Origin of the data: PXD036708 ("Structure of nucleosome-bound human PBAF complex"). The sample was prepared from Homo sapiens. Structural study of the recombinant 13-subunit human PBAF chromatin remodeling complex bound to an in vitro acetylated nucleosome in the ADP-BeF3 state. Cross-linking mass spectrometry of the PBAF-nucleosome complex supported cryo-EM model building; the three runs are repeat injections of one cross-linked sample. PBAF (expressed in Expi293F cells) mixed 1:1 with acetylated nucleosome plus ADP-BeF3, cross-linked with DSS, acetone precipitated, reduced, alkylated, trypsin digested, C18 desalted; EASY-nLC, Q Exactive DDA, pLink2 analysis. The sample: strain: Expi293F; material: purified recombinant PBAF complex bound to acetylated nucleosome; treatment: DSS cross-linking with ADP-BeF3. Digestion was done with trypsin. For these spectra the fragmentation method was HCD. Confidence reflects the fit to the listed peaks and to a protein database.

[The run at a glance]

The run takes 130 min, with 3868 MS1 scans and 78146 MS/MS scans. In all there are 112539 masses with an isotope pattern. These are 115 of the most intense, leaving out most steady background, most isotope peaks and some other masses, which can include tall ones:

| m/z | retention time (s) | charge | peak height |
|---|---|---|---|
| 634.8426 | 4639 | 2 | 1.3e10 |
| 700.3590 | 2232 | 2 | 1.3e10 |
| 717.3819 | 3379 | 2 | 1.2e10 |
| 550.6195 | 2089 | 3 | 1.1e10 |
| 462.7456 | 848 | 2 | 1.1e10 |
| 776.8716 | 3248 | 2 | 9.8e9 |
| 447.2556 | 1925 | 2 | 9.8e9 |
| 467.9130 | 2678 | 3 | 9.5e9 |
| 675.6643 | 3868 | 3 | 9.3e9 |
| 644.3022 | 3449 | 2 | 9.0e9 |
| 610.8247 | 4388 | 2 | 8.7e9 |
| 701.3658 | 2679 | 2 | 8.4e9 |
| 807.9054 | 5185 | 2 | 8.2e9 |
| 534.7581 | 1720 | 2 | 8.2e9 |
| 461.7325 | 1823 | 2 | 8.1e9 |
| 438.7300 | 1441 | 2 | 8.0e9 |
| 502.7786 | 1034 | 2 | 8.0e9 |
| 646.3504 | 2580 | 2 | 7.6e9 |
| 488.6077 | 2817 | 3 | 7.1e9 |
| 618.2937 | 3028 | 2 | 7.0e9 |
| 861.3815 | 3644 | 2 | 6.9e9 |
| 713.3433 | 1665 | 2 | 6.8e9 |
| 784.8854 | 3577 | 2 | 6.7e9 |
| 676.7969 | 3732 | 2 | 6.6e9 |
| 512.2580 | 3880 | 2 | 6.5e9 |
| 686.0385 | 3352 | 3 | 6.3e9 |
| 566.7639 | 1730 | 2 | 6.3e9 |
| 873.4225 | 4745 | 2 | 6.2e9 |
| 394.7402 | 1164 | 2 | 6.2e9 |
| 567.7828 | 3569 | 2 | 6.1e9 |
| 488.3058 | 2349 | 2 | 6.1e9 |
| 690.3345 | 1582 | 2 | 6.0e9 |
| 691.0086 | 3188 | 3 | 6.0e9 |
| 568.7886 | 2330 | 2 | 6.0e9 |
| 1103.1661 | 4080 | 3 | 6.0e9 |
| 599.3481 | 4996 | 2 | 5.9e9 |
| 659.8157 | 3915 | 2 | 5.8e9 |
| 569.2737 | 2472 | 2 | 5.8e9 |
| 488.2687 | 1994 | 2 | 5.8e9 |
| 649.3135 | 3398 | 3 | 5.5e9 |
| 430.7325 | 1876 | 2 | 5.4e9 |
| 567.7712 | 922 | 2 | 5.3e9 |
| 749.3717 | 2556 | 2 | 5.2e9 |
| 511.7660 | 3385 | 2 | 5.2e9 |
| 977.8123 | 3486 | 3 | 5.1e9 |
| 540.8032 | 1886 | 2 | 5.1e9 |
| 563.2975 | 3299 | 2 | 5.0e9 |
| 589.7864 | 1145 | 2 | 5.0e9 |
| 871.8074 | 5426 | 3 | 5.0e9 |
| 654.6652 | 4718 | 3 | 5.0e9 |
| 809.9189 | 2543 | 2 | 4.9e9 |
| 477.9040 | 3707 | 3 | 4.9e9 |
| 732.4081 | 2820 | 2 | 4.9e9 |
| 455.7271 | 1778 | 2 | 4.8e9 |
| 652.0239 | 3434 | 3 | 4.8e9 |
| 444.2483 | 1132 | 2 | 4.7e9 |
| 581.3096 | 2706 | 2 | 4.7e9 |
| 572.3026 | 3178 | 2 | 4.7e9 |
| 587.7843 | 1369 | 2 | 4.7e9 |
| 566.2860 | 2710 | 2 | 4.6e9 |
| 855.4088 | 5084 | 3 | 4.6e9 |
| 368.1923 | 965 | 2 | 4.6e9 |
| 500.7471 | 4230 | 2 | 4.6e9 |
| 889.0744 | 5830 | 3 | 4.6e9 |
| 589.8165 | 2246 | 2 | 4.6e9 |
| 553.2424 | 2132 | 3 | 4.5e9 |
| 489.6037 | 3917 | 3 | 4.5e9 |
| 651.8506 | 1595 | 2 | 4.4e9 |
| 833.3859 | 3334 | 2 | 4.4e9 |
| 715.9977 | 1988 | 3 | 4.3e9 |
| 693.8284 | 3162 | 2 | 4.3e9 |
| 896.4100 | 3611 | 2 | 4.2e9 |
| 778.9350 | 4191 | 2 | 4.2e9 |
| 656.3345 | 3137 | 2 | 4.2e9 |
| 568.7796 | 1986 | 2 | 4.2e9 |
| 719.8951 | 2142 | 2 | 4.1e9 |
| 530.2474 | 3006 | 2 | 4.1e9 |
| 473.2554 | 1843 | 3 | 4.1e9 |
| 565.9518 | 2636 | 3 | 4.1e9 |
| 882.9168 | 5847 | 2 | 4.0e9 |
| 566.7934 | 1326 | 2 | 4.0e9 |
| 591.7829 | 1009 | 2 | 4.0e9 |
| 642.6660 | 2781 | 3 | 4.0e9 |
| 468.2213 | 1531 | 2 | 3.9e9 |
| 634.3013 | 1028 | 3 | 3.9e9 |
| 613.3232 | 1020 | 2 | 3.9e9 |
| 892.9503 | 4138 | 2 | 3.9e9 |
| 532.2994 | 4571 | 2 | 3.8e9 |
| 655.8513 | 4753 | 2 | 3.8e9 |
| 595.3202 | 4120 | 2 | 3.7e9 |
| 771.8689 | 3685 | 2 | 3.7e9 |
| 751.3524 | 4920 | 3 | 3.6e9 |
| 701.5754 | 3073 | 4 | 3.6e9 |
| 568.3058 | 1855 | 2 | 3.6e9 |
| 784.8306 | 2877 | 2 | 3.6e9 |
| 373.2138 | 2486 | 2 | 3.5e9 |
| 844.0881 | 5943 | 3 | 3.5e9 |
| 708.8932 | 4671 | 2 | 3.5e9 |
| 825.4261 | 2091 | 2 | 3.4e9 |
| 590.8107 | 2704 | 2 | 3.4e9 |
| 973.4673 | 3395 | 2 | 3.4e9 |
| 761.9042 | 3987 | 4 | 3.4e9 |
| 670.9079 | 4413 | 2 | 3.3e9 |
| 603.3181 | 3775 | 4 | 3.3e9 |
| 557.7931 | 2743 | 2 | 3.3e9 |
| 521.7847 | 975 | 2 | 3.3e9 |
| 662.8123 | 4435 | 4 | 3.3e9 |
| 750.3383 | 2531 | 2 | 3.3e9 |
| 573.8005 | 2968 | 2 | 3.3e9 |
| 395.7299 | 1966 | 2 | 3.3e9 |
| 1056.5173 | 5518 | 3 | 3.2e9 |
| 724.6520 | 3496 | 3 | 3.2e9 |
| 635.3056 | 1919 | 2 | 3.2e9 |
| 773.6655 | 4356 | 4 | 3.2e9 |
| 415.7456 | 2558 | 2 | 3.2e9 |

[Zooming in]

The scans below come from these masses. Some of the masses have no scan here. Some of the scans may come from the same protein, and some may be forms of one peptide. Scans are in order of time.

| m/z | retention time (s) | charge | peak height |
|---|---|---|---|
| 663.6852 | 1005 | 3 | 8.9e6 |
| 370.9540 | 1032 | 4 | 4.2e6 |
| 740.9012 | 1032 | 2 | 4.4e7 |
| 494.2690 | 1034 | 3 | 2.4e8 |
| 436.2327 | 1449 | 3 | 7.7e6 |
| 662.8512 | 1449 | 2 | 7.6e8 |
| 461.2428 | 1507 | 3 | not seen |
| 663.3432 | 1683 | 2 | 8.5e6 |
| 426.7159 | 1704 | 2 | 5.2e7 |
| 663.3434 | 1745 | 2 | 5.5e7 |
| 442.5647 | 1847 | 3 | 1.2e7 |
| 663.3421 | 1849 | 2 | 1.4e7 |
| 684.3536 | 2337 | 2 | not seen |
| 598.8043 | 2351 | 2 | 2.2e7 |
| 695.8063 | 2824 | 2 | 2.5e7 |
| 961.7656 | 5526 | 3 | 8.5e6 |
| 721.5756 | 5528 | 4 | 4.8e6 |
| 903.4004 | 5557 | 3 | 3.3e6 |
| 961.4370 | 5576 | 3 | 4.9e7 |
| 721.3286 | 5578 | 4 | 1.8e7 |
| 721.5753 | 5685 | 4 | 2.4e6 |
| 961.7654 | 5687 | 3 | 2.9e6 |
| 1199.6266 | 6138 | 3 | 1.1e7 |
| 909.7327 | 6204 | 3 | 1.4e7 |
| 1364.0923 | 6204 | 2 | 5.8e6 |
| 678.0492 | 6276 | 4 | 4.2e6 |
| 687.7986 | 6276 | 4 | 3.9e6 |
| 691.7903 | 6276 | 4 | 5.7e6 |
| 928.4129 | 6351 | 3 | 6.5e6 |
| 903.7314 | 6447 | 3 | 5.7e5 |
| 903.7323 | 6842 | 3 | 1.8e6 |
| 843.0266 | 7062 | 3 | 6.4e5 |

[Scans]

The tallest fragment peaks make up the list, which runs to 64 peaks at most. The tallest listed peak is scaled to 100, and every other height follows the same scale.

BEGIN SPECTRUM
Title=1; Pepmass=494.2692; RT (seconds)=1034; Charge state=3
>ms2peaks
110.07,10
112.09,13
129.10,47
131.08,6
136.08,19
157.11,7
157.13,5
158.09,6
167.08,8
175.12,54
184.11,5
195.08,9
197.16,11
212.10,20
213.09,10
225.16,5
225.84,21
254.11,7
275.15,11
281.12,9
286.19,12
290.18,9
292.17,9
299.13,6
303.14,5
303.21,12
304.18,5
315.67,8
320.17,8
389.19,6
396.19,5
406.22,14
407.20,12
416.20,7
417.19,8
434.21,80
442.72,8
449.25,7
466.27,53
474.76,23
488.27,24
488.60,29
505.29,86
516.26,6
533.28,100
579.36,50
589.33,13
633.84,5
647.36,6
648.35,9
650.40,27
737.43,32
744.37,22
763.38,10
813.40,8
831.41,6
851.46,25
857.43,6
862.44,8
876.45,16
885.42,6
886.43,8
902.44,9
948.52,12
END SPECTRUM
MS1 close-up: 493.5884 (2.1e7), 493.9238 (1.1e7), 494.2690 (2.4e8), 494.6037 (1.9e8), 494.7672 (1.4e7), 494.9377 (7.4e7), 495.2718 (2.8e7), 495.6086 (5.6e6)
Best match: RYNVPNSAIYKR
Estimated confidence: 99%
Source protein: Protein polybromo-1 (PBRM1, Q86U86)
Peaks accounted for: 112.09 = immonium R-NH3 | 136.08 = immonium Y | 157.11 = y1-H2O | 158.09 = y1-NH3 | 175.12 = y1 | 184.11 = int. PN-CO | 212.10 = int. PN | 281.12 = int. PNS-H2O | 286.19 = y2-NH3 | 290.18 = y4^2+ | 292.17 = int. YK | 299.13 = int. PNS | 303.14 = b2-NH3 | 303.21 = y2 | 315.67 = b5^2+ | 320.17 = b2 | 406.22 = a3 | 407.20 = b7-H2O^2+ | 416.20 = b7^2+ | 417.19 = b3-NH3 | 434.21 = b3 | 442.72 = b8-H2O^2+ | 449.25 = y3-NH3 | 466.27 = y3 | 474.76 = y8^2+ | 488.27 = precursor-H2O^3+ | 488.60 = precursor-NH3^3+ | 505.29 = a4 | 516.26 = b4-NH3 | 533.28 = b4 | 579.36 = y4 | 650.40 = y5 | 737.43 = y6 | 744.37 = b6 | 813.40 = b7-H2O | 831.41 = b7 | 851.46 = y7 | 885.42 = b8-NH3 | 902.44 = b8 | 948.52 = y8

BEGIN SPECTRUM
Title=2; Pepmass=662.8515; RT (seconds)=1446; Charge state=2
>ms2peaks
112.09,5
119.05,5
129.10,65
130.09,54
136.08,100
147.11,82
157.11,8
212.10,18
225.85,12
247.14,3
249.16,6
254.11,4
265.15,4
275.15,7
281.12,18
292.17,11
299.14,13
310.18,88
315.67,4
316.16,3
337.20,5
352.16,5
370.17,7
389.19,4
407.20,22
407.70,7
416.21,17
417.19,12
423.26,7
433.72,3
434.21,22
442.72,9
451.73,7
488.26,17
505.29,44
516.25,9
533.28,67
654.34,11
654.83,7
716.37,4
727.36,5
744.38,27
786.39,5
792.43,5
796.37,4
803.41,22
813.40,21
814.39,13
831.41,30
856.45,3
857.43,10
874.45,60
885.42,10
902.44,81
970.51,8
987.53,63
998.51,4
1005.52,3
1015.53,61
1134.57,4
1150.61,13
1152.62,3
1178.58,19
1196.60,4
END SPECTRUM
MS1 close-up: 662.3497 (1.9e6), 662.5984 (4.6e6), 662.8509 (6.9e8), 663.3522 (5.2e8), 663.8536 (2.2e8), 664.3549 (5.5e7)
Against scan 1, the neutral mass is about 156.10 Da lighter. Recurring here: scan 1's b3, b4, b5^2+, b6, b7, b7^2+ and b8. Shifted by that mass: that scan's y2 to 147.11 (y1 here), y3 to 310.18 (y2 here), y4 to 423.26 (y3 here), y8 to 792.43 (y7 here).
Best match: RYNVPNSAIYK
Estimated confidence: 99%
Source protein: Protein polybromo-1 (PBRM1, Q86U86)
Peaks accounted for: 112.09 = immonium R-NH3 | 129.10 = y1-H2O | 130.09 = y1-NH3 | 136.08 = immonium Y | 147.11 = y1 | 212.10 = int. PN | 281.12 = int. PNS-H2O | 292.17 = y2-H2O | 299.14 = int. PNS | 310.18 = y2 | 315.67 = b5^2+ | 370.17 = int. PNSA | 407.20 = b7-H2O^2+ | 407.70 = b7-NH3^2+ | 416.21 = b7^2+ | 417.19 = b3-NH3 | 423.26 = y3 | 434.21 = b3 | 442.72 = b8-H2O^2+ | 451.73 = b8^2+ | 505.29 = a4 | 516.25 = b4-NH3 | 533.28 = b4 | 654.34 = precursor-NH3^2+ | 727.36 = b6-NH3 | 744.38 = b6 | 792.43 = y7 | 803.41 = a7 | 813.40 = b7-H2O | 814.39 = b7-NH3 | 831.41 = b7 | 874.45 = y8-NH3 | 885.42 = b8-NH3 | 902.44 = b8 | 987.53 = y9-H2O | 998.51 = b9-NH3 | 1005.52 = y9 | 1015.53 = b9 | 1178.58 = b10

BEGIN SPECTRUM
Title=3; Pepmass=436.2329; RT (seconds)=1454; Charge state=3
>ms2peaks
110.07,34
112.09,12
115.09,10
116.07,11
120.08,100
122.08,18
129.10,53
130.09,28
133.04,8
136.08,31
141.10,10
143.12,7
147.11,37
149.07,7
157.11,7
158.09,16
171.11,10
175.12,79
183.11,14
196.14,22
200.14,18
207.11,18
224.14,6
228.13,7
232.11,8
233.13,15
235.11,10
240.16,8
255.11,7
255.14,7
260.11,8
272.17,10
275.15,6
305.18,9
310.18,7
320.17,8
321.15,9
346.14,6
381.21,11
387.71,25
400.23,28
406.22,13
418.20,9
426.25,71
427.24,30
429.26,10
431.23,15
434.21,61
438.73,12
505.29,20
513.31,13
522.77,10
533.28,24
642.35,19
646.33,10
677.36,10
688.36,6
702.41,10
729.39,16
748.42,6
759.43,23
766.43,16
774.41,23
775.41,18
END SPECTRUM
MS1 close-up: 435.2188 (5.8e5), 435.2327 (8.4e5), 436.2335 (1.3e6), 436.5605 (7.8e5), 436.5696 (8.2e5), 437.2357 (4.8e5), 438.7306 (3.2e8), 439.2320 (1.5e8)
Relative to scan 2, this peptide measures about 18.01 Da lighter. Recurring here: scan 2's b3, b4, y1 and y2. Moved by the same mass: that scan's y7 to 774.41.
Best match: RYNVPNS(-h2o)AIYK
Estimated confidence: 85%
Could also be: anything else (15%)
Source protein: Protein polybromo-1 (PBRM1, Q86U86)
Peaks accounted for: 112.09 = immonium R-NH3 | 129.10 = y1-H2O | 130.09 = y1-NH3 | 136.08 = immonium Y | 147.11 = y1 | 255.11 = int. NS(-h2o)A | 310.18 = y2 | 320.17 = b2 | 387.71 = y7^2+ | 406.22 = a3 | 434.21 = b3 | 505.29 = a4 | 533.28 = b4 | 677.36 = y6 | 774.41 = y7

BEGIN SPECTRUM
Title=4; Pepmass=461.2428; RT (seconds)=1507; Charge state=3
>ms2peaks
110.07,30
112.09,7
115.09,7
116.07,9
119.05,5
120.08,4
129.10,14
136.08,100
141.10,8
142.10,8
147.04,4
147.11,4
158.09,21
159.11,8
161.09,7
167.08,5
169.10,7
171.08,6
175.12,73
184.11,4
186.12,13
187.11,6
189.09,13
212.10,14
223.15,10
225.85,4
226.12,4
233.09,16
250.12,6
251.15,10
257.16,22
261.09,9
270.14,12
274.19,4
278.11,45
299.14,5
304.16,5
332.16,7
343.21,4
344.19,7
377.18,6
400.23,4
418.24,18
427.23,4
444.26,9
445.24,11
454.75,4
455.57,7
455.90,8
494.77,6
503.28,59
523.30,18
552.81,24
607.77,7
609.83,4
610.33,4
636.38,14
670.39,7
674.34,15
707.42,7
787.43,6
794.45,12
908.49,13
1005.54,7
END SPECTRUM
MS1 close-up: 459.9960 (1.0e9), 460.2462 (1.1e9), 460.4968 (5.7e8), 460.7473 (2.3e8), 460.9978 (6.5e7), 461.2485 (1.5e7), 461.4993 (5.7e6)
Best match: YNVPNSAIYK(cam)R
Estimated confidence: 75%
Could also be: anything else (25%)
Source protein: Protein polybromo-1 (PBRM1, Q86U86), if the peptide is right
Peaks accounted for: 112.09 = immonium R-NH3 | 136.08 = immonium Y | 158.09 = y1-NH3 | 175.12 = y1 | 184.11 = int. PN-CO | 212.10 = int. PN | 250.12 = a2 | 261.09 = b2-NH3 | 278.11 = b2 | 299.14 = int. PNS | 343.21 = y2-NH3 | 377.18 = b3 | 454.75 = y7^2+ | 455.57 = precursor-NH3^3+ | 455.90 = precursor-NH3^3+ isotope | 494.77 = y8-NH3^2+ | 503.28 = y8^2+ | 523.30 = y3 | 552.81 = y9^2+ | 609.83 = y10^2+ | 610.33 = y10^2+ isotope | 636.38 = y4 | 707.42 = y5 | 794.45 = y6 | 908.49 = y7 | 1005.54 = y8

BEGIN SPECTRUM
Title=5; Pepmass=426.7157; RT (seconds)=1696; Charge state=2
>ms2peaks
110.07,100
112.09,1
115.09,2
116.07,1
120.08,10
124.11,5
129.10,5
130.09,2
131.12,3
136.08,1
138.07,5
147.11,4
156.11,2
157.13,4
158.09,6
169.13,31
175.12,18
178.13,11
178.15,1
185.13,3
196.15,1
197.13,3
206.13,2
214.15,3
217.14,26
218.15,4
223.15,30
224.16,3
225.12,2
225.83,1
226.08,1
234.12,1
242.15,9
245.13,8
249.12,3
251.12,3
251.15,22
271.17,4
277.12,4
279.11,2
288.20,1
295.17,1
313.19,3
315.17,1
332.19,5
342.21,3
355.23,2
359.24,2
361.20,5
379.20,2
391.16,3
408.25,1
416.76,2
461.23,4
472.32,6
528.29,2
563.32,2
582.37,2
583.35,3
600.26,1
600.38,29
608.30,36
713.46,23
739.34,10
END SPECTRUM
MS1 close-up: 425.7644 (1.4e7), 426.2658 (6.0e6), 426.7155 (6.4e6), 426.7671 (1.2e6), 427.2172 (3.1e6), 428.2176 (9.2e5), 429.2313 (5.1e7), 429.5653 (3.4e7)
Best match: LMFENAK
Estimated confidence: 99%
Source protein: Protein polybromo-1 (PBRM1, Q86U86)
Peaks accounted for: 120.08 = immonium F | 129.10 = y1-H2O | 130.09 = y1-NH3 | 147.11 = y1 | 217.14 = a2 | 218.15 = y2 | 245.13 = b2 | 315.17 = y3-NH3 | 332.19 = y3 | 391.16 = int. FEN | 461.23 = y4 | 608.30 = y5 | 739.34 = y6

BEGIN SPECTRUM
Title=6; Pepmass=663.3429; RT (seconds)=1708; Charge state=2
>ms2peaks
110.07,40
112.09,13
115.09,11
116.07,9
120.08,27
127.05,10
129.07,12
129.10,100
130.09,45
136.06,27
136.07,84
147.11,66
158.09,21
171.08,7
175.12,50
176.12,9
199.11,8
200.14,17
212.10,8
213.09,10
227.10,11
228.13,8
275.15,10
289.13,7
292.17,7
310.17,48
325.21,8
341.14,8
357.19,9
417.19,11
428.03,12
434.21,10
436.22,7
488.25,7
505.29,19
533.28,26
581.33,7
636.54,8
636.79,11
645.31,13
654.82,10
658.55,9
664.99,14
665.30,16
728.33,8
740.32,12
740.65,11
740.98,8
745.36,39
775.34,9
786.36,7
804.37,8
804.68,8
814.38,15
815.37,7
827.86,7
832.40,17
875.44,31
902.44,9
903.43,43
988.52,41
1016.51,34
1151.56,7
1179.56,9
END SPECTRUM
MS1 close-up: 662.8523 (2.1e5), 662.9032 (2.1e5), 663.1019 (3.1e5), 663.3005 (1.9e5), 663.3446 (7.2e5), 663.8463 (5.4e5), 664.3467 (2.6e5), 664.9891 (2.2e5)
Compared with scan 2, this peptide measures about 0.98 Da heavier. Shared peaks include scan 2's b3, b4, y1 and y2. Shifted by that mass: that scan's b6 to 745.36, b7 to 832.40, b8 to 903.43, b9 to 1016.51.
Best match: RYNVPN(deam)SAIYK
Estimated confidence: 98%
Source protein: Protein polybromo-1 (PBRM1, Q86U86)
Peaks accounted for: 112.09 = immonium R-NH3 | 129.10 = y1-H2O | 130.09 = y1-NH3 | 136.07 = immonium Y | 147.11 = y1 | 213.09 = int. PN(deam) | 292.17 = y2-H2O | 310.17 = y2 | 417.19 = b3-NH3 | 434.21 = b3 | 505.29 = a4 | 533.28 = b4 | 581.33 = y5 | 654.82 = precursor-NH3^2+ | 728.33 = b6-NH3 | 745.36 = b6 | 814.38 = b7-H2O | 815.37 = b7-NH3 | 832.40 = b7 | 875.44 = a8 | 903.43 = b8 | 988.52 = a9 | 1016.51 = b9 | 1151.56 = y10-H2O

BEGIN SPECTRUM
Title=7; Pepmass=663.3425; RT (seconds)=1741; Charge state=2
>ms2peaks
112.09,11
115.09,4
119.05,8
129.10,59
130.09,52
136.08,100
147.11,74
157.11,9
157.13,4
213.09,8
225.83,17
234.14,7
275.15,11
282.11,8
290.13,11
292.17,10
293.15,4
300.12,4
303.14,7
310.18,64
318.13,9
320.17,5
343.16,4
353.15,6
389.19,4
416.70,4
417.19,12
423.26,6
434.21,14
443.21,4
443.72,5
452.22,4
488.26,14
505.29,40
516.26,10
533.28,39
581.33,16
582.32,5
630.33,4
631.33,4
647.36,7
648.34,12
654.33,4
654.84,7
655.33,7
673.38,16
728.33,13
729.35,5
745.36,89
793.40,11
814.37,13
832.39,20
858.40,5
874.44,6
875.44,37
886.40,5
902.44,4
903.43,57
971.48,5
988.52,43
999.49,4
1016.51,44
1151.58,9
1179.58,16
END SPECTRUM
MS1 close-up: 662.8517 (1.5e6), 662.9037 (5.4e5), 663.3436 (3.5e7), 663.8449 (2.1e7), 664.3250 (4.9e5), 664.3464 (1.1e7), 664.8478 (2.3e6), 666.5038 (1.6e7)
Same precursor as scan 6. Shared peaks include that scan's b4, b6, b7, b8, b9, y1, y2 and y5.
Best match: RYNVPN(deam)SAIYK
Estimated confidence: 99%
Source protein: Protein polybromo-1 (PBRM1, Q86U86)
Peaks accounted for: 112.09 = immonium R-NH3 | 129.10 = y1-H2O | 130.09 = y1-NH3 | 136.08 = immonium Y | 147.11 = y1 | 213.09 = int. PN(deam) | 282.11 = int. PN(deam)S-H2O | 292.17 = y2-H2O | 293.15 = y2-NH3 | 300.12 = int. PN(deam)S | 303.14 = b2-NH3 | 310.18 = y2 | 320.17 = b2 | 416.70 = b7^2+ | 417.19 = b3-NH3 | 423.26 = y3 | 434.21 = b3 | 443.21 = b8-H2O^2+ | 452.22 = b8^2+ | 505.29 = a4 | 516.26 = b4-NH3 | 533.28 = b4 | 581.33 = y5 | 630.33 = b5 | 654.33 = precursor-H2O^2+ | 728.33 = b6-NH3 | 745.36 = b6 | 793.40 = y7 | 814.37 = b7-H2O | 832.39 = b7 | 875.44 = a8 | 886.40 = b8-NH3 | 903.43 = b8 | 988.52 = a9 | 999.49 = b9-NH3 | 1016.51 = b9 | 1151.58 = y10-H2O | 1179.58 = b10

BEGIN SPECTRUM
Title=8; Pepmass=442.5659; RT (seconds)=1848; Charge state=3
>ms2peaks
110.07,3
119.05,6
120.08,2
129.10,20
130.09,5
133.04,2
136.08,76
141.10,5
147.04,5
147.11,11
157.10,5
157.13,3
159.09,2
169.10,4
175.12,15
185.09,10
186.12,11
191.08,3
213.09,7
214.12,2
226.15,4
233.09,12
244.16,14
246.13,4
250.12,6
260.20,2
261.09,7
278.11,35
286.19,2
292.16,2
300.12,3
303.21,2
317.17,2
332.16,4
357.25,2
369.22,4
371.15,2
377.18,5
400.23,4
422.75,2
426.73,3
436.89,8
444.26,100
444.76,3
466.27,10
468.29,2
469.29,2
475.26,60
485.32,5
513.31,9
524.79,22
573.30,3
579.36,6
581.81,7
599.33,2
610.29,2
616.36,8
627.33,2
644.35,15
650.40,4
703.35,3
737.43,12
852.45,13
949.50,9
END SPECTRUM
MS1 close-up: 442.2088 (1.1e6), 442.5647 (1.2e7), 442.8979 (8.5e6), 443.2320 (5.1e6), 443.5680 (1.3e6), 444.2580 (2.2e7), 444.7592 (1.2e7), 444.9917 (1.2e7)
Relative to scan 1, this peptide measures about 155.11 Da lighter. Recurring here: scan 1's y1, y2, y3, y4, y5 and y6.
Best match: YNVPN(deam)SAIYKR
Estimated confidence: 99%
Source protein: Protein polybromo-1 (PBRM1, Q86U86)
Peaks accounted for: 136.08 = immonium Y | 175.12 = y1 | 185.09 = int. PN(deam)-CO | 186.12 = int. NV-CO | 213.09 = int. PN(deam) | 214.12 = int. NV | 250.12 = a2 | 261.09 = b2-NH3 | 278.11 = b2 | 286.19 = y2-NH3 | 292.16 = int. YK | 300.12 = int. PN(deam)S | 303.21 = y2 | 317.17 = y8^3+ | 369.22 = y6^2+ | 371.15 = int. PN(deam)SA | 377.18 = b3 | 426.73 = y7^2+ | 436.89 = precursor-NH3^3+ | 466.27 = y3 | 475.26 = y8^2+ | 524.79 = y9^2+ | 573.30 = y10-NH3^2+ | 579.36 = y4 | 581.81 = y10^2+ | 650.40 = y5 | 737.43 = y6 | 852.45 = y7 | 949.50 = y8

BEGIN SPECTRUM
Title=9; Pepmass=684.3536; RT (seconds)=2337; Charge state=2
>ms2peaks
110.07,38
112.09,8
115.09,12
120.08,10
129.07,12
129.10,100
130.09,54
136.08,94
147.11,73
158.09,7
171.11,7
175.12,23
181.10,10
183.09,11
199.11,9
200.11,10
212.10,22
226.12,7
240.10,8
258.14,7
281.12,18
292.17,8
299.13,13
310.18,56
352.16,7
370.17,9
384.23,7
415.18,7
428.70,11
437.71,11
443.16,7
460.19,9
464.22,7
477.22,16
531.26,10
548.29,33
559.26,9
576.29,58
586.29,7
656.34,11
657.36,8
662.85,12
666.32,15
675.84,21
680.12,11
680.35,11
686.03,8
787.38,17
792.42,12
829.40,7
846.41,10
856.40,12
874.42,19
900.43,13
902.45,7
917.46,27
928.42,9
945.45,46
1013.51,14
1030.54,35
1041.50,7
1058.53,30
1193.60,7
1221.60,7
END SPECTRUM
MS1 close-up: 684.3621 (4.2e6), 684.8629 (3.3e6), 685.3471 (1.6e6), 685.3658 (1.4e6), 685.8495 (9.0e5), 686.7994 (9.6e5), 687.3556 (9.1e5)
Compared with scan 2, this peptide measures about 43.00 Da heavier. Shared peaks include that scan's y1, y2 and y7. Shifted by that mass, divided by the ion's charge: scan 2's b3 to 477.22, b4 to 576.29, b6 to 787.38, b7^2+ to 437.71, b8 to 945.45.
Best match: (carb)-RYNVPNSAIYK
Estimated confidence: 80%
Could also be: anything else (20%)
Source protein: Protein polybromo-1 (PBRM1, Q86U86), if the peptide is right
Peaks accounted for: 112.09 = immonium R-NH3 | 129.10 = y1-H2O | 130.09 = y1-NH3 | 136.08 = immonium Y | 147.11 = y1 | 200.11 = b1 | 212.10 = int. PN | 281.12 = int. PNS-H2O | 292.17 = y2-H2O | 299.13 = int. PNS | 310.18 = y2 | 370.17 = int. PNSA | 428.70 = b7-H2O^2+ | 437.71 = b7^2+ | 460.19 = b3-NH3 | 464.22 = b8-H2O^2+ | 477.22 = b3 | 548.29 = a4 | 559.26 = b4-NH3 | 576.29 = b4 | 675.84 = precursor-NH3^2+ | 787.38 = b6 | 792.42 = y7 | 856.40 = b7-H2O | 917.46 = a8 | 928.42 = b8-NH3 | 945.45 = b8 | 1030.54 = a9 | 1041.50 = b9-NH3 | 1058.53 = b9 | 1193.60 = a10 | 1221.60 = b10

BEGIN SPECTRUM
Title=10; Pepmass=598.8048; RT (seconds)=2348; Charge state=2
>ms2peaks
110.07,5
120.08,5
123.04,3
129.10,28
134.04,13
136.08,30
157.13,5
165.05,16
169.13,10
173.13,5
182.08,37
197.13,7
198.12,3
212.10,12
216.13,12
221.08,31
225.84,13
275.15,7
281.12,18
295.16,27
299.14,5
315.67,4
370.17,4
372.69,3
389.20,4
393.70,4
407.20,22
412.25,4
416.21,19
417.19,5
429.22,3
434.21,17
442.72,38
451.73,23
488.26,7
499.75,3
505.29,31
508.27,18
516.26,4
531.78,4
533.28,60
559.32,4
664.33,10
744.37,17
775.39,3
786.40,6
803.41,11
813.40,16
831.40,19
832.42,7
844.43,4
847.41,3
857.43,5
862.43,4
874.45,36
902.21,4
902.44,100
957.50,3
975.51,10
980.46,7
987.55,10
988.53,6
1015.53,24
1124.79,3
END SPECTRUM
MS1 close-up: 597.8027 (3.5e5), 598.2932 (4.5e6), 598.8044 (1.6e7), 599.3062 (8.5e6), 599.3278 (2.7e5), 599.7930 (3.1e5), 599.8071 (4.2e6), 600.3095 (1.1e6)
Relative to scan 2, this peptide measures about 128.09 Da lighter. Recurring here: that scan's b4, b5^2+, b6, b7, b7^2+, b8, b8^2+ and b9. Shifted by that mass: scan 2's y2 to 182.08 (y1 here), y3 to 295.16 (y2 here), y7 to 664.33 (y6 here).
Best match: RYNVPNSAIY
Estimated confidence: 99%
Source protein: Protein polybromo-1 (PBRM1, Q86U86)
Peaks accounted for: 136.08 = immonium Y | 169.13 = int. VP-CO | 182.08 = y1 | 197.13 = int. VP | 212.10 = int. PN | 281.12 = int. PNS-H2O | 295.16 = y2 | 299.14 = int. PNS | 315.67 = b5^2+ | 370.17 = int. PNSA | 372.69 = b6^2+ | 407.20 = b7-H2O^2+ | 416.21 = b7^2+ | 417.19 = b3-NH3 | 434.21 = b3 | 442.72 = b8-H2O^2+ | 451.73 = b8^2+ | 499.75 = b9-NH3^2+ | 505.29 = a4 | 508.27 = b9^2+ | 516.26 = b4-NH3 | 533.28 = b4 | 664.33 = y6 | 744.37 = b6 | 813.40 = b7-H2O | 831.40 = b7 | 874.45 = a8 | 902.44 = b8 | 1015.53 = b9

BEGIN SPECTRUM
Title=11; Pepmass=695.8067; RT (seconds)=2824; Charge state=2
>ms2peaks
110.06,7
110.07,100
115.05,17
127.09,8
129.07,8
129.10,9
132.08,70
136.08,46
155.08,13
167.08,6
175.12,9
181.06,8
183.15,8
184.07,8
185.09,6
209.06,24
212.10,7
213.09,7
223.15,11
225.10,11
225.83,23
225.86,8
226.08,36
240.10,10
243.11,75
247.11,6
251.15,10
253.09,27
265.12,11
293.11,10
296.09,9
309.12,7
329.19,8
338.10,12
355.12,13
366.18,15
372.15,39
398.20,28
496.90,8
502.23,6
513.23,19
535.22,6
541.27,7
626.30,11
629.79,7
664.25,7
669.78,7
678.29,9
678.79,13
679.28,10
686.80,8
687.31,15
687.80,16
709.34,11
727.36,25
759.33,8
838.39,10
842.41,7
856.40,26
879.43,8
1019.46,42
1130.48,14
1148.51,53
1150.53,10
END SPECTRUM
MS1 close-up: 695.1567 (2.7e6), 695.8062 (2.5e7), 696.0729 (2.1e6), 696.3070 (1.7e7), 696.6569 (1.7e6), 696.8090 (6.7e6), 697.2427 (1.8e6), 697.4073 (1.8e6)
Best match: NQEYETLDHLE
Estimated confidence: 99%
Source protein: Protein polybromo-1 (PBRM1, Q86U86)
Peaks accounted for: 110.07 = immonium H | 136.08 = immonium Y | 223.15 = int. HL-CO | 225.10 = b2-H2O | 226.08 = b2-NH3 | 243.11 = b2 | 251.15 = int. HL | 253.09 = int. DH | 265.12 = int. EY-CO | 293.11 = int. EY | 355.12 = b3-NH3 | 366.18 = int. LDH | 372.15 = b3 | 398.20 = y3 | 513.23 = y4 | 535.22 = b4 | 629.79 = y10-H2O^2+ | 664.25 = b5 | 686.80 = precursor-H2O^2+ | 709.34 = y6-H2O | 727.36 = y6 | 838.39 = y7-H2O | 856.40 = y7 | 1019.46 = y8 | 1148.51 = y9

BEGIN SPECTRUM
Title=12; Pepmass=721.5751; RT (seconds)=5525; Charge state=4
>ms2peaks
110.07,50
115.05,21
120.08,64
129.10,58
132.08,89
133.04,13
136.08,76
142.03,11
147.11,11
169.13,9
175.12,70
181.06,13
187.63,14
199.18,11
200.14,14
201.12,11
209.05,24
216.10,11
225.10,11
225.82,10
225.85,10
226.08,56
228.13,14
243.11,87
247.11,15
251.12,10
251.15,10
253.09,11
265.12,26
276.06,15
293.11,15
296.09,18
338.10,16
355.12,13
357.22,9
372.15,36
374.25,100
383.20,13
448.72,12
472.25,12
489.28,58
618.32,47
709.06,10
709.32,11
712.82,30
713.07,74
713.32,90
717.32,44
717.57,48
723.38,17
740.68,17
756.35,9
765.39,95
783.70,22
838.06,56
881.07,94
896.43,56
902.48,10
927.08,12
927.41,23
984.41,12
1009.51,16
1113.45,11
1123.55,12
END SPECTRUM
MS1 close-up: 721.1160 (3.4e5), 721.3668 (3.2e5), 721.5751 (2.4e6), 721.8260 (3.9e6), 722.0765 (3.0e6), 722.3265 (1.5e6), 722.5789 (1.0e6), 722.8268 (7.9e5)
Best match: NQEYETLDHLEC(cam)DLNLMFEN(deam)AKR
Estimated confidence: 99%
Source protein: Protein polybromo-1 (PBRM1, Q86U86)
Peaks accounted for: 110.07 = immonium H | 120.08 = immonium F | 133.04 = immonium C(cam) | 136.08 = immonium Y | 175.12 = y1 | 187.63 = y3^2+ | 200.14 = int. AK | 225.10 = b2-H2O | 226.08 = b2-NH3 | 228.13 = int. LN | 243.11 = b2 | 251.15 = int. HL | 253.09 = int. DH | 265.12 = int. EY-CO | 276.06 = int. C(cam)D | 293.11 = int. EY | 355.12 = b3-NH3 | 357.22 = y3-NH3 | 372.15 = b3 | 374.25 = y3 | 383.20 = y6^2+ | 448.72 = y7^2+ | 472.25 = y4-NH3 | 489.28 = y4 | 618.32 = y5 | 717.32 = precursor-NH3^4+ | 717.57 = precursor-NH3^4+ isotope | 740.68 = y18^3+ | 756.35 = y12^2+ | 765.39 = y6 | 783.70 = y19^3+ | 838.06 = y20^3+ | 881.07 = y21^3+ | 896.43 = y7 | 1009.51 = y8 | 1113.45 = b9-NH3 | 1123.55 = y9

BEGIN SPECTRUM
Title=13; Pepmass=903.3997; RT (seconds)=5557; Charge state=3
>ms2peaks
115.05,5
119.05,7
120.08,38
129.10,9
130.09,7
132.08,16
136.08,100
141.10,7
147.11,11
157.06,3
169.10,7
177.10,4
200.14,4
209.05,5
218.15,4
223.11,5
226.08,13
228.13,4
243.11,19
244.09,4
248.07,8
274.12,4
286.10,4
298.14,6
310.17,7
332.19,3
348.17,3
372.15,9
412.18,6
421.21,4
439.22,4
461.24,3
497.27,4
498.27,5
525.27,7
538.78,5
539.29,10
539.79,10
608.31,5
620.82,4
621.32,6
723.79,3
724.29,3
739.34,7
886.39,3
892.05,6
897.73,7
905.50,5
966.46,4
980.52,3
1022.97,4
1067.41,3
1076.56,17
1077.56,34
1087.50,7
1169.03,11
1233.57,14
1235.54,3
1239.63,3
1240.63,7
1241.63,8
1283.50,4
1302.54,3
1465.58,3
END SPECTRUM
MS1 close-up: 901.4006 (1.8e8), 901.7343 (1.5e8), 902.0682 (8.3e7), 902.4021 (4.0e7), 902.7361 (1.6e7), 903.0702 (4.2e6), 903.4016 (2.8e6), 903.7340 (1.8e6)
Best match: NQEYETLD(-h2o)HLEC(cam)DLNLMFENAK
Estimated confidence: 25%
Could also be: NQEYETLDHLEC(cam)D(-h2o)LNLMFENAK (25%); NQEYET(-h2o)LDHLEC(cam)DLNLMFENAK (20%); NQEYETLDHLE(-h2o)C(cam)DLNLMFENAK (10%); anything else (20%)
Localization is not certain.
Source protein: Protein polybromo-1 (PBRM1, Q86U86)
Peaks accounted for (top candidate): 120.08 = immonium F | 129.10 = y1-H2O | 130.09 = y1-NH3 | 136.08 = immonium Y | 147.11 = y1 | 200.14 = y2-H2O | 218.15 = y2 | 226.08 = b2-NH3 | 228.13 = int. LN | 243.11 = b2 | 332.19 = y3 | 348.17 = int. LD(-h2o)H | 372.15 = b3 | 461.24 = y4 | 608.31 = y5 | 739.34 = y6 | 897.73 = precursor-NH3^3+ | 966.46 = y8 | 1022.97 = y17^2+ | 1087.50 = y18^2+ | 1169.03 = y19^2+ | 1233.57 = y20^2+

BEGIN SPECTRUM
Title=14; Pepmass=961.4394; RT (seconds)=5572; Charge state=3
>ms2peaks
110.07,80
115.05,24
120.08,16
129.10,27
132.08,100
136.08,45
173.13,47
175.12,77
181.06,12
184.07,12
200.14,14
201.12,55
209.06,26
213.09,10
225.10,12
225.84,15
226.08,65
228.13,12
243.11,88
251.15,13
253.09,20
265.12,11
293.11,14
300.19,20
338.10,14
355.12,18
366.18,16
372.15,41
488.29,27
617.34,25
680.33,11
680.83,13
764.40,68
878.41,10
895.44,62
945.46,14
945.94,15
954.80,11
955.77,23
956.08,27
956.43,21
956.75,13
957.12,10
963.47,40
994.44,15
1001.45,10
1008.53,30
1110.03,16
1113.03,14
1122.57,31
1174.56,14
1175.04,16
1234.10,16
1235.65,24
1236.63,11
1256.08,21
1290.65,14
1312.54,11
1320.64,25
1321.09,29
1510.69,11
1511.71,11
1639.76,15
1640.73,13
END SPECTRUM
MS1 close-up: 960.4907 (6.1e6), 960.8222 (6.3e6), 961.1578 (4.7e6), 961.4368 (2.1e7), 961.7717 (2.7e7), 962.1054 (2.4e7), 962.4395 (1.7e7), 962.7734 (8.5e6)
Against scan 12, this peptide measures about 0.97 Da lighter. Shared peaks include scan 12's b2, b3 and y1. Shifted by that mass: scan 12's y4 to 488.29, y5 to 617.34, y6 to 764.40, y7 to 895.44, y8 to 1008.53.
Best match: NQEYETLDHLEC(cam)DLNLMFENAKR
Estimated confidence: 99%
Source protein: Protein polybromo-1 (PBRM1, Q86U86)
Peaks accounted for: 110.07 = immonium H | 120.08 = immonium F | 136.08 = immonium Y | 175.12 = y1 | 200.14 = int. AK | 225.10 = b2-H2O | 226.08 = b2-NH3 | 228.13 = int. LN | 243.11 = b2 | 251.15 = int. HL | 253.09 = int. DH | 265.12 = int. EY-CO | 293.11 = int. EY | 355.12 = b3-NH3 | 366.18 = int. LDH | 372.15 = b3 | 488.29 = y4 | 617.34 = y5 | 764.40 = y6 | 878.41 = y7-NH3 | 895.44 = y7 | 945.46 = y15^2+ | 955.77 = precursor-NH3^3+ | 994.44 = b16^2+ | 1008.53 = y8 | 1110.03 = y18^2+ | 1122.57 = y9 | 1174.56 = y19^2+ | 1235.65 = y10 | 1256.08 = y20^2+ | 1639.76 = y13

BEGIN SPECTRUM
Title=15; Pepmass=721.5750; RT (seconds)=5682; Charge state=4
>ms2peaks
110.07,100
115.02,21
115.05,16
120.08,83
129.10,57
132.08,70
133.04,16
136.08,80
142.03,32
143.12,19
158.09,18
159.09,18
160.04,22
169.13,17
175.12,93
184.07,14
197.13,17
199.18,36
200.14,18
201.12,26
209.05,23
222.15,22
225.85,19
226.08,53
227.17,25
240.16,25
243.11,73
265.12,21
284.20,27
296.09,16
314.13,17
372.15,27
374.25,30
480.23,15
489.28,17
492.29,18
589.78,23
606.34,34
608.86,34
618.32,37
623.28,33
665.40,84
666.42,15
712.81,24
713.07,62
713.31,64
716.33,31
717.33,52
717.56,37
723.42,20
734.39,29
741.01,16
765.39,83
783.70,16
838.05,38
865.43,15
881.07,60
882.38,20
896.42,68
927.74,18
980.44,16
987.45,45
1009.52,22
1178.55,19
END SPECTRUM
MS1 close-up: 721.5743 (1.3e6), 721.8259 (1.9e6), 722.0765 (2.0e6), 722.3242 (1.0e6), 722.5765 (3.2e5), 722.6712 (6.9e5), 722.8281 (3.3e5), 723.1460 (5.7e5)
Same precursor as scan 12, but 3 min later. Recurring here: that scan's y4, y5, y6, y7, y8, y19^3+, y20^3+ and y21^3+.
Best match: NQEYETLDHLEC(cam)DLNLMFEN(deam)AKR
Estimated confidence: 85%
Could also be: anything else (15%)
Source protein: Protein polybromo-1 (PBRM1, Q86U86)
Peaks accounted for: 110.07 = immonium H | 120.08 = immonium F | 133.04 = immonium C(cam) | 136.08 = immonium Y | 158.09 = y1-NH3 | 175.12 = y1 | 200.14 = int. AK | 226.08 = b2-NH3 | 243.11 = b2 | 372.15 = b3 | 374.25 = y3 | 489.28 = y4 | 618.32 = y5 | 717.33 = precursor-NH3^4+ | 765.39 = y6 | 783.70 = y19^3+ | 838.05 = y20^3+ | 881.07 = y21^3+ | 896.42 = y7 | 1009.52 = y8

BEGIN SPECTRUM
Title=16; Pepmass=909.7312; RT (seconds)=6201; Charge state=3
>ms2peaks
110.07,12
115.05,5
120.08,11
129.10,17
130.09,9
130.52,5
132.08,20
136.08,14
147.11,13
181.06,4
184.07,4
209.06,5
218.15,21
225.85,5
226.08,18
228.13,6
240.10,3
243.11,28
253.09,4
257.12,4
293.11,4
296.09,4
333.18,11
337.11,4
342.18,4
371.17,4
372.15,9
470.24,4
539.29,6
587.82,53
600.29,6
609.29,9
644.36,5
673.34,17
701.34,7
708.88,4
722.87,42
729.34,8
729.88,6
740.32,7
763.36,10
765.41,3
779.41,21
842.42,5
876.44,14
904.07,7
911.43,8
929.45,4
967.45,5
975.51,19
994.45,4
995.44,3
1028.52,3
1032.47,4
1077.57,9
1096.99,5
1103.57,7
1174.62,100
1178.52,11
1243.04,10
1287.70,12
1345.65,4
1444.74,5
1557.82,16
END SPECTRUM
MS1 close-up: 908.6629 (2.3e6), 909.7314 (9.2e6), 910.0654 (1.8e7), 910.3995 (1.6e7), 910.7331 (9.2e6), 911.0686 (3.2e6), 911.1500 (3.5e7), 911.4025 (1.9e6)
Against scan 15, the neutral mass is about 156.10 Da lighter. Shared peaks include scan 15's b2 and b3. Moved by the same mass: that scan's y3 to 218.15 (y2 here), y4 to 333.18 (y3 here), y6 to 609.29 (y5 here), y7 to 740.32 (y6 here).
Best match: NQEYETLDHLEC(cam)DLNLMFEN(deam)AK
Estimated confidence: 90%
Source protein: Protein polybromo-1 (PBRM1, Q86U86)
Peaks accounted for: 110.07 = immonium H | 120.08 = immonium F | 129.10 = y1-H2O | 130.09 = y1-NH3 | 136.08 = immonium Y | 147.11 = y1 | 218.15 = y2 | 226.08 = b2-NH3 | 243.11 = b2 | 333.18 = y3 | 372.15 = b3 | 609.29 = y5 | 740.32 = y6 | 967.45 = y8 | 1032.47 = y17^2+ | 1096.99 = y18^2+ | 1178.52 = y19^2+ | 1243.04 = y20^2+

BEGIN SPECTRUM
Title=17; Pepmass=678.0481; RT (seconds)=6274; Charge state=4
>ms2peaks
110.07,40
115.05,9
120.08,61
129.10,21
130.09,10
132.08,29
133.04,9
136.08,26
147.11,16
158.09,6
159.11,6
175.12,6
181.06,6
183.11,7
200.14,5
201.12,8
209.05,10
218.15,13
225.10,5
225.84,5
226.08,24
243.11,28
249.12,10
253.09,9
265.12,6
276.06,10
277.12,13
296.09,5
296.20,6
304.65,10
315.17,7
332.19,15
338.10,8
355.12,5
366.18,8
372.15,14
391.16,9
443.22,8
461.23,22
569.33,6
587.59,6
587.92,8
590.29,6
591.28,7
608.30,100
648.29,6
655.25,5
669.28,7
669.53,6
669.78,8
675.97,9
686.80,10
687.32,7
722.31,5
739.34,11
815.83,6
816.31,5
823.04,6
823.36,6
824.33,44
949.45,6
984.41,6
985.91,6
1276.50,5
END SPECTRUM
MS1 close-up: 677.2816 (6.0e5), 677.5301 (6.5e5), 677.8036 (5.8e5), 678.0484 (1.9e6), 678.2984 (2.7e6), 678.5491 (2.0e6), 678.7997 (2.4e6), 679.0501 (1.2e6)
Against scan 16, the neutral mass is about 18.01 Da lighter. The peaks in common include scan 16's b2, b3, y1 and y2. Moved by the same mass: that scan's y8 to 949.45.
Best match: NQEYETLDHLEC(cam)DLN(-nh3)LMFENAK
Estimated confidence: 70%
Could also be: anything else (30%)
Source protein: Protein polybromo-1 (PBRM1, Q86U86), if the peptide is right
Peaks accounted for: 110.07 = immonium H | 120.08 = immonium F | 129.10 = y1-H2O | 130.09 = y1-NH3 | 133.04 = immonium C(cam) | 136.08 = immonium Y | 147.11 = y1 | 200.14 = y2-H2O | 201.12 = y2-NH3 | 218.15 = y2 | 225.10 = b2-H2O | 226.08 = b2-NH3 | 243.11 = b2 | 249.12 = int. FE-CO | 253.09 = int. DH | 276.06 = int. C(cam)D | 277.12 = int. FE | 304.65 = y5^2+ | 315.17 = y3-NH3 | 332.19 = y3 | 355.12 = b3-NH3 | 366.18 = int. LDH | 372.15 = b3 | 391.16 = int. FEN | 443.22 = y4-H2O | 461.23 = y4 | 590.29 = y5-H2O | 591.28 = y5-NH3 | 608.30 = y5 | 686.80 = b11^2+ | 722.31 = y6-NH3 | 739.34 = y6 | 824.33 = b13^2+ | 949.45 = y8 | 985.91 = b16^2+

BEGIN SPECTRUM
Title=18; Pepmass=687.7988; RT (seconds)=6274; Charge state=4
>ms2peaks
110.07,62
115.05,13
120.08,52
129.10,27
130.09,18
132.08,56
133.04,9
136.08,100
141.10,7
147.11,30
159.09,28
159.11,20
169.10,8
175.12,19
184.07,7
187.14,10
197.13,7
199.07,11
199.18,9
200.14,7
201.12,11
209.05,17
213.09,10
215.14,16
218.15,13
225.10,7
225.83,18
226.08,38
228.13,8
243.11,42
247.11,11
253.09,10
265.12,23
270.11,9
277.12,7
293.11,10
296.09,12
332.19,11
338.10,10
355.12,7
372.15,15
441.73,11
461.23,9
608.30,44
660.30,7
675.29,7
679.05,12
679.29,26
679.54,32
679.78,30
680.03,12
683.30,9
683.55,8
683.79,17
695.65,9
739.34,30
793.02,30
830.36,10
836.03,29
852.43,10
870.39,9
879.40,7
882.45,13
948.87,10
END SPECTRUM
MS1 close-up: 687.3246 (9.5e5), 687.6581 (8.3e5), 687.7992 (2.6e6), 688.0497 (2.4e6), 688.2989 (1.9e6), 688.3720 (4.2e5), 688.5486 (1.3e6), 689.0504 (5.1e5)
Best match: NQEYETLDHLEC(cam)DLNLMFENAK with a sodium ion in place of a proton (+21.982 Da); the site is not settled
Estimated confidence: 40%
Could also be: anything else (60%)
Source protein: Protein polybromo-1 (PBRM1, Q86U86), if the peptide is right
Peaks accounted for: 110.07 = immonium H | 120.08 = immonium F | 129.10 = y1-H2O | 130.09 = y1-NH3 | 133.04 = immonium C(cam) | 136.08 = immonium Y | 147.11 = y1 | 187.14 = int. TL-CO | 197.13 = int. TL-H2O | 200.14 = y2-H2O | 201.12 = y2-NH3 | 215.14 = int. TL | 218.15 = y2 | 225.10 = b2-H2O | 226.08 = b2-NH3 | 228.13 = int. LN | 243.11 = b2 | 247.11 = int. LE(na)-H2O | 253.09 = int. DH | 265.12 = int. LE(na) | 277.12 = int. FE | 293.11 = int. EY | 332.19 = y3 | 355.12 = b3-NH3 | 372.15 = b3 | 461.23 = y4 | 608.30 = y5 | 683.30 = precursor-H2O^4+ | 683.55 = precursor-NH3^4+ | 695.65 = y17^3+ | 739.34 = y6 | 793.02 = y19^3+ | 836.03 = y20^3+ | 852.43 = y7 | 948.87 = b15^2+

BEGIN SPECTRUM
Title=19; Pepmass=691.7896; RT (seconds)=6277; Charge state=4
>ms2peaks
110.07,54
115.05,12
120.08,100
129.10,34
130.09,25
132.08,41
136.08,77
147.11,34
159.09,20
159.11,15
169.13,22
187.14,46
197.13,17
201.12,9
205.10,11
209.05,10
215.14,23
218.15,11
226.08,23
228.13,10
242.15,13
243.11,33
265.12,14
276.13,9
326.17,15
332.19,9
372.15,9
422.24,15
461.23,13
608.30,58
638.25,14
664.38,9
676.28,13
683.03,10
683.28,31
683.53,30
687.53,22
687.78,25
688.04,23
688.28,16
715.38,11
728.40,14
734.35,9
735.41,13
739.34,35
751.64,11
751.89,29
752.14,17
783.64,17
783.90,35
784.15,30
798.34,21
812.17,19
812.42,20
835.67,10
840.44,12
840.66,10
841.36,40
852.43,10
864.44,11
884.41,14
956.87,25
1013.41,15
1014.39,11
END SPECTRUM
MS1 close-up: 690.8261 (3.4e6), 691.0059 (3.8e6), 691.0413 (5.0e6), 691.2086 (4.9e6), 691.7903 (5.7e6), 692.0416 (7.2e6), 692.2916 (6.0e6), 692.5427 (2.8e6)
Best match: NQEYETLDHLEC(cam)DLNLMFENAK + a calcium ion in place of two protons (+37.947 Da) (site open)
Estimated confidence: 40%
Could also be: anything else (60%)
Source protein: Protein polybromo-1 (PBRM1, Q86U86), if the peptide is right
Peaks accounted for: 110.07 = immonium H | 120.08 = immonium F | 129.10 = y1-H2O | 130.09 = y1-NH3 | 136.08 = immonium Y | 147.11 = y1 | 187.14 = int. TL-CO | 197.13 = int. TL-H2O | 201.12 = y2-NH3 | 215.14 = int. TL | 218.15 = y2 | 226.08 = b2-NH3 | 228.13 = int. LN | 243.11 = b2 | 332.19 = y3 | 372.15 = b3 | 461.23 = y4 | 608.30 = y5 | 687.53 = precursor-NH3^4+ | 687.78 = precursor-NH3^4+ isotope | 688.04 = precursor-NH3^4+ 2nd isotope | 739.34 = y6 | 798.34 = y19^3+ | 841.36 = y20^3+ | 852.43 = y7 | 956.87 = b15^2+ | 1013.41 = b16^2+

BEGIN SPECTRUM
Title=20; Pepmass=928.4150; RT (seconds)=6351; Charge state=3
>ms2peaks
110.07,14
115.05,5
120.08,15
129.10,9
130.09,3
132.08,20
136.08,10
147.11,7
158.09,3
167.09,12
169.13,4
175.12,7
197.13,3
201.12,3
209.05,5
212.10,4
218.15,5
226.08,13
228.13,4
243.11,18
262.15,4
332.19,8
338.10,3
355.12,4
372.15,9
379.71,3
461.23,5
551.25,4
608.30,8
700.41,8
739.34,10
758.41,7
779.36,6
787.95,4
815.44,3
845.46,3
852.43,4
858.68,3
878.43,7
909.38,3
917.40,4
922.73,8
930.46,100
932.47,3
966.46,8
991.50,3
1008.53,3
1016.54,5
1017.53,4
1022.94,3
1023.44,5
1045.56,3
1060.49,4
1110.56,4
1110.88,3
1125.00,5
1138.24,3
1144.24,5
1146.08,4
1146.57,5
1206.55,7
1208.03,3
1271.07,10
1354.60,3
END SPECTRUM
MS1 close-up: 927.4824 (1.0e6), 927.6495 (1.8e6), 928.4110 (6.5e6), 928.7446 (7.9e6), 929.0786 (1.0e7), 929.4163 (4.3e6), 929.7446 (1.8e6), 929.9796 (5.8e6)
Best match: NQEYETLDH(cam)LEC(cam)DLNLMFENAK
Estimated confidence: 20%
Could also be: NQEYETLDHLE(cam)C(cam)DLNLMFENAK (5%); anything else (75%)
Localization is not certain.
Source protein: Protein polybromo-1 (PBRM1, Q86U86), if the peptide is right
Peaks accounted for (top candidate): 110.07 = immonium H | 120.08 = immonium F | 129.10 = y1-H2O | 130.09 = y1-NH3 | 136.08 = immonium Y | 147.11 = y1 | 201.12 = y2-NH3 | 218.15 = y2 | 226.08 = b2-NH3 | 243.11 = b2 | 332.19 = y3 | 355.12 = b3-NH3 | 372.15 = b3 | 461.23 = y4 | 608.30 = y5 | 739.34 = y6 | 852.43 = y7 | 909.38 = b14^2+ | 922.73 = precursor-NH3^3+ | 966.46 = y8 | 1022.94 = b16^2+ | 1023.44 = b16^2+ isotope | 1060.49 = y17^2+ | 1125.00 = y18^2+ | 1206.55 = y19^2+ | 1271.07 = y20^2+ | 1354.60 = y11

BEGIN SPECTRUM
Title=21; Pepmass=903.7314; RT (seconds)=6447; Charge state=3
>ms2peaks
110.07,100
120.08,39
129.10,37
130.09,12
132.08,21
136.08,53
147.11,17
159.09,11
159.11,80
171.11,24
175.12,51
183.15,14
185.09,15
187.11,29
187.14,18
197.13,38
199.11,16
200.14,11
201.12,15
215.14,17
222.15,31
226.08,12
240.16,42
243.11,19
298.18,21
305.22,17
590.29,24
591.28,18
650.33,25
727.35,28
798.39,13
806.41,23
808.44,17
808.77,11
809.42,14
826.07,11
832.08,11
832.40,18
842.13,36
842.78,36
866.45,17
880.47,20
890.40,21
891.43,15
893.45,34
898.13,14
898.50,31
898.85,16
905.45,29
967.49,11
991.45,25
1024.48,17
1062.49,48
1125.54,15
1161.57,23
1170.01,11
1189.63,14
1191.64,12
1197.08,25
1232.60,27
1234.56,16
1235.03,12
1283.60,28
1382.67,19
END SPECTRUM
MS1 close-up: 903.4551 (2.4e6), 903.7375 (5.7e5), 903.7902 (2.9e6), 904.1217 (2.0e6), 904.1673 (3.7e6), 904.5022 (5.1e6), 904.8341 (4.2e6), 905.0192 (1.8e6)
Best match: not identified

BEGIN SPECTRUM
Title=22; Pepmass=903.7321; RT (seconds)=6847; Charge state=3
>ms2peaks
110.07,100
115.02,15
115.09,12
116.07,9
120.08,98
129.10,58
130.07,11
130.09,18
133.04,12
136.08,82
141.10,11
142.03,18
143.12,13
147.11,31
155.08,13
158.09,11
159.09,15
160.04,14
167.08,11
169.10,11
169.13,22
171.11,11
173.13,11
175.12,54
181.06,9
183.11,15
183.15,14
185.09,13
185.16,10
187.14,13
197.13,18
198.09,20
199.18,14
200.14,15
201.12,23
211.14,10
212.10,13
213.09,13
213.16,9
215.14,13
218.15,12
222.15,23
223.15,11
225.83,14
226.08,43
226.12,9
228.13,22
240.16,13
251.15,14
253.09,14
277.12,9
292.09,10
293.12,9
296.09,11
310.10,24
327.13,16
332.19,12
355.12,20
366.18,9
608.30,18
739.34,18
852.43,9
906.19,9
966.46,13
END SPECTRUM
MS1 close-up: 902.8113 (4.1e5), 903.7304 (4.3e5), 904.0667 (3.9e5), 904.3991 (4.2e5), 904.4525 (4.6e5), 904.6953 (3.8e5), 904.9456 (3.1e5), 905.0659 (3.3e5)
Best match: N(-nh3)QEYETLDHLEC(cam)DLNLMFENAK
Estimated confidence: 30%
Could also be: NQ(-nh3)EYETLDHLEC(cam)DLNLMFENAK (10%); anything else (60%)
Localization is not certain.
Source protein: Protein polybromo-1 (PBRM1, Q86U86), if the peptide is right
Peaks accounted for (top candidate): 110.07 = immonium H | 120.08 = immonium F | 129.10 = y1-H2O | 130.09 = y1-NH3 | 133.04 = immonium C(cam) | 136.08 = immonium Y | 147.11 = y1 | 187.14 = int. TL-CO | 197.13 = int. TL-H2O | 198.09 = a2 | 200.14 = y2-H2O | 201.12 = y2-NH3 | 215.14 = int. TL | 218.15 = y2 | 223.15 = int. HL-CO | 226.08 = b2 | 228.13 = int. LN | 251.15 = int. HL | 253.09 = int. DH | 277.12 = int. FE | 327.13 = a3 | 332.19 = y3 | 355.12 = b3 | 366.18 = int. LDH | 608.30 = y5 | 739.34 = y6 | 852.43 = y7

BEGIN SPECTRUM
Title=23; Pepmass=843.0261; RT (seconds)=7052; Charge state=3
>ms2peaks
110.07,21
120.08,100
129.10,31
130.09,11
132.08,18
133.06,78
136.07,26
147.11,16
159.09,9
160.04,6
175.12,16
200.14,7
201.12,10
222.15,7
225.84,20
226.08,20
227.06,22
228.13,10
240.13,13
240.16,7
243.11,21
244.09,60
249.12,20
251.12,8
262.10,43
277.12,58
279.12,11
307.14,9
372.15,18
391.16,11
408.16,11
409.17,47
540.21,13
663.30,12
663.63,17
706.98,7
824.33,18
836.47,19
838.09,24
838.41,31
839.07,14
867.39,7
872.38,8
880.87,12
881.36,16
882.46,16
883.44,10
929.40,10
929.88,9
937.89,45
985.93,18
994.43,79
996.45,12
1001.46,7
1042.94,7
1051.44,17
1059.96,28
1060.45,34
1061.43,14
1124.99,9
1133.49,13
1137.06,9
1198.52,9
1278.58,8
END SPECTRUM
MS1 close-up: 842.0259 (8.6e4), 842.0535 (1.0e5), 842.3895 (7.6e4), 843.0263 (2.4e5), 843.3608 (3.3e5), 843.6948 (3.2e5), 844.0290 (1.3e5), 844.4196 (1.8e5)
Compared with scan 14, this peptide measures about 355.24 Da lighter. Recurring here: scan 14's b2, b3 and b16^2+. Moved by the same mass: that scan's y5 to 262.10 (y2 here), y6 to 409.17 (y3 here), y7 to 540.21 (y4 here).
Best match: NQEYETLDHLEC(cam)DLNLMFEN
Estimated confidence: 90%
Source protein: Protein polybromo-1 (PBRM1, Q86U86)
Peaks accounted for: 110.07 = immonium H | 120.08 = immonium F | 133.06 = y1 | 136.07 = immonium Y | 200.14 = int. LN-CO | 226.08 = b2-NH3 | 228.13 = int. LN | 243.11 = b2 | 244.09 = y2-H2O | 249.12 = int. FE-CO | 251.12 = int. MF-CO | 262.10 = y2 | 277.12 = int. FE | 279.12 = int. MF | 372.15 = b3 | 391.16 = y3-H2O | 408.16 = int. MFE | 409.17 = y3 | 540.21 = y4 | 824.33 = b13^2+ | 880.87 = b14^2+ | 937.89 = b15^2+ | 985.93 = b16-NH3^2+ | 994.43 = b16^2+ | 1051.44 = b17-NH3^2+ | 1059.96 = b17^2+ | 1133.49 = b18^2+

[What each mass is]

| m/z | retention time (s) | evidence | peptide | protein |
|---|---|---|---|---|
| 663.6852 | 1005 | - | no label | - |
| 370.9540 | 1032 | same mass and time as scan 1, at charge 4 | RYNVPNSAIYKR | PBRM1 |
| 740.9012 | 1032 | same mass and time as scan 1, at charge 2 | RYNVPNSAIYKR | PBRM1 |
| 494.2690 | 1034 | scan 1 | RYNVPNSAIYKR | PBRM1 |
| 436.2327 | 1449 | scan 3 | RYNVPNS(-h2o)AIYK | PBRM1 |
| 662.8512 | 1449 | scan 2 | RYNVPNSAIYK | PBRM1 |
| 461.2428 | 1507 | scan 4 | YNVPNSAIYK(cam)R (uncertain) | PBRM1, if the peptide is right |
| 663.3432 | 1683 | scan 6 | RYNVPN(deam)SAIYK | PBRM1 |
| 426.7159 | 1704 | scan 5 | LMFENAK | PBRM1 |
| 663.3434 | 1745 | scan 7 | RYNVPN(deam)SAIYK | PBRM1 |
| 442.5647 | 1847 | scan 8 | YNVPN(deam)SAIYKR | PBRM1 |
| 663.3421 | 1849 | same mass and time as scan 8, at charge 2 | YNVPN(deam)SAIYKR | PBRM1 |
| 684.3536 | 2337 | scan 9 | (carb)-RYNVPNSAIYK (uncertain) | PBRM1, if the peptide is right |
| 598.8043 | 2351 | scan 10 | RYNVPNSAIY | PBRM1 |
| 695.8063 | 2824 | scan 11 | NQEYETLDHLE | PBRM1 |
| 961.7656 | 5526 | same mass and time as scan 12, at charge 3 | NQEYETLDHLEC(cam)DLNLMFEN(deam)AKR | PBRM1 |
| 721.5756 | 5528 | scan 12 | NQEYETLDHLEC(cam)DLNLMFEN(deam)AKR | PBRM1 |
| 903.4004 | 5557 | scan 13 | NQEYETLD(-h2o)HLEC(cam)DLNLMFENAK (site uncertain) | PBRM1 |
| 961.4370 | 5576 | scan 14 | NQEYETLDHLEC(cam)DLNLMFENAKR | PBRM1 |
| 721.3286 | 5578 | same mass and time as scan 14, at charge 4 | NQEYETLDHLEC(cam)DLNLMFENAKR | PBRM1 |
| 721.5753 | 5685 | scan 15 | NQEYETLDHLEC(cam)DLNLMFEN(deam)AKR | PBRM1 |
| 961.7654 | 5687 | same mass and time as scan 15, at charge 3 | NQEYETLDHLEC(cam)DLNLMFEN(deam)AKR | PBRM1 |
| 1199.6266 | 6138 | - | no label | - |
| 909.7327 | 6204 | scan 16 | NQEYETLDHLEC(cam)DLNLMFEN(deam)AK | PBRM1 |
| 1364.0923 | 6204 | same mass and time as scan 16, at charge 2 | NQEYETLDHLEC(cam)DLNLMFEN(deam)AK | PBRM1 |
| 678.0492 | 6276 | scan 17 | NQEYETLDHLEC(cam)DLN(-nh3)LMFENAK (uncertain) | PBRM1, if the peptide is right |
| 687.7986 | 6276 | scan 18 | NQEYETLDHLEC(cam)DLNLMFENAK with a sodium ion in place of a proton (+21.982 Da) (unlocalised) (only a guess) | PBRM1, if the peptide is right |
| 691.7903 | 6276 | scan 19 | NQEYETLDHLEC(cam)DLNLMFENAK and a calcium ion in place of two protons (+37.947 Da), position not fixed by the fragments (only a guess) | PBRM1, if the peptide is right |
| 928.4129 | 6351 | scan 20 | NQEYETLDH(cam)LEC(cam)DLNLMFENAK (only a guess) | PBRM1, if the peptide is right |
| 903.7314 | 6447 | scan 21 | no label | - |
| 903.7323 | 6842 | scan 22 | N(-nh3)QEYETLDHLEC(cam)DLNLMFENAK (only a guess) | PBRM1, if the peptide is right |
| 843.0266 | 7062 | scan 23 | NQEYETLDHLEC(cam)DLNLMFEN | PBRM1 |

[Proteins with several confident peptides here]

- Scans 1, 2, 3, 5, 6, 7, 8, 10, 11, 12, 13, 14, 15, 16 and 23: 9 peptides of Protein polybromo-1 (PBRM1, Q86U86). These scans cover residues 439-472 of its 1689 residues. Scans 4, 9, 17, 18, 19, 20 and 22 may belong here too.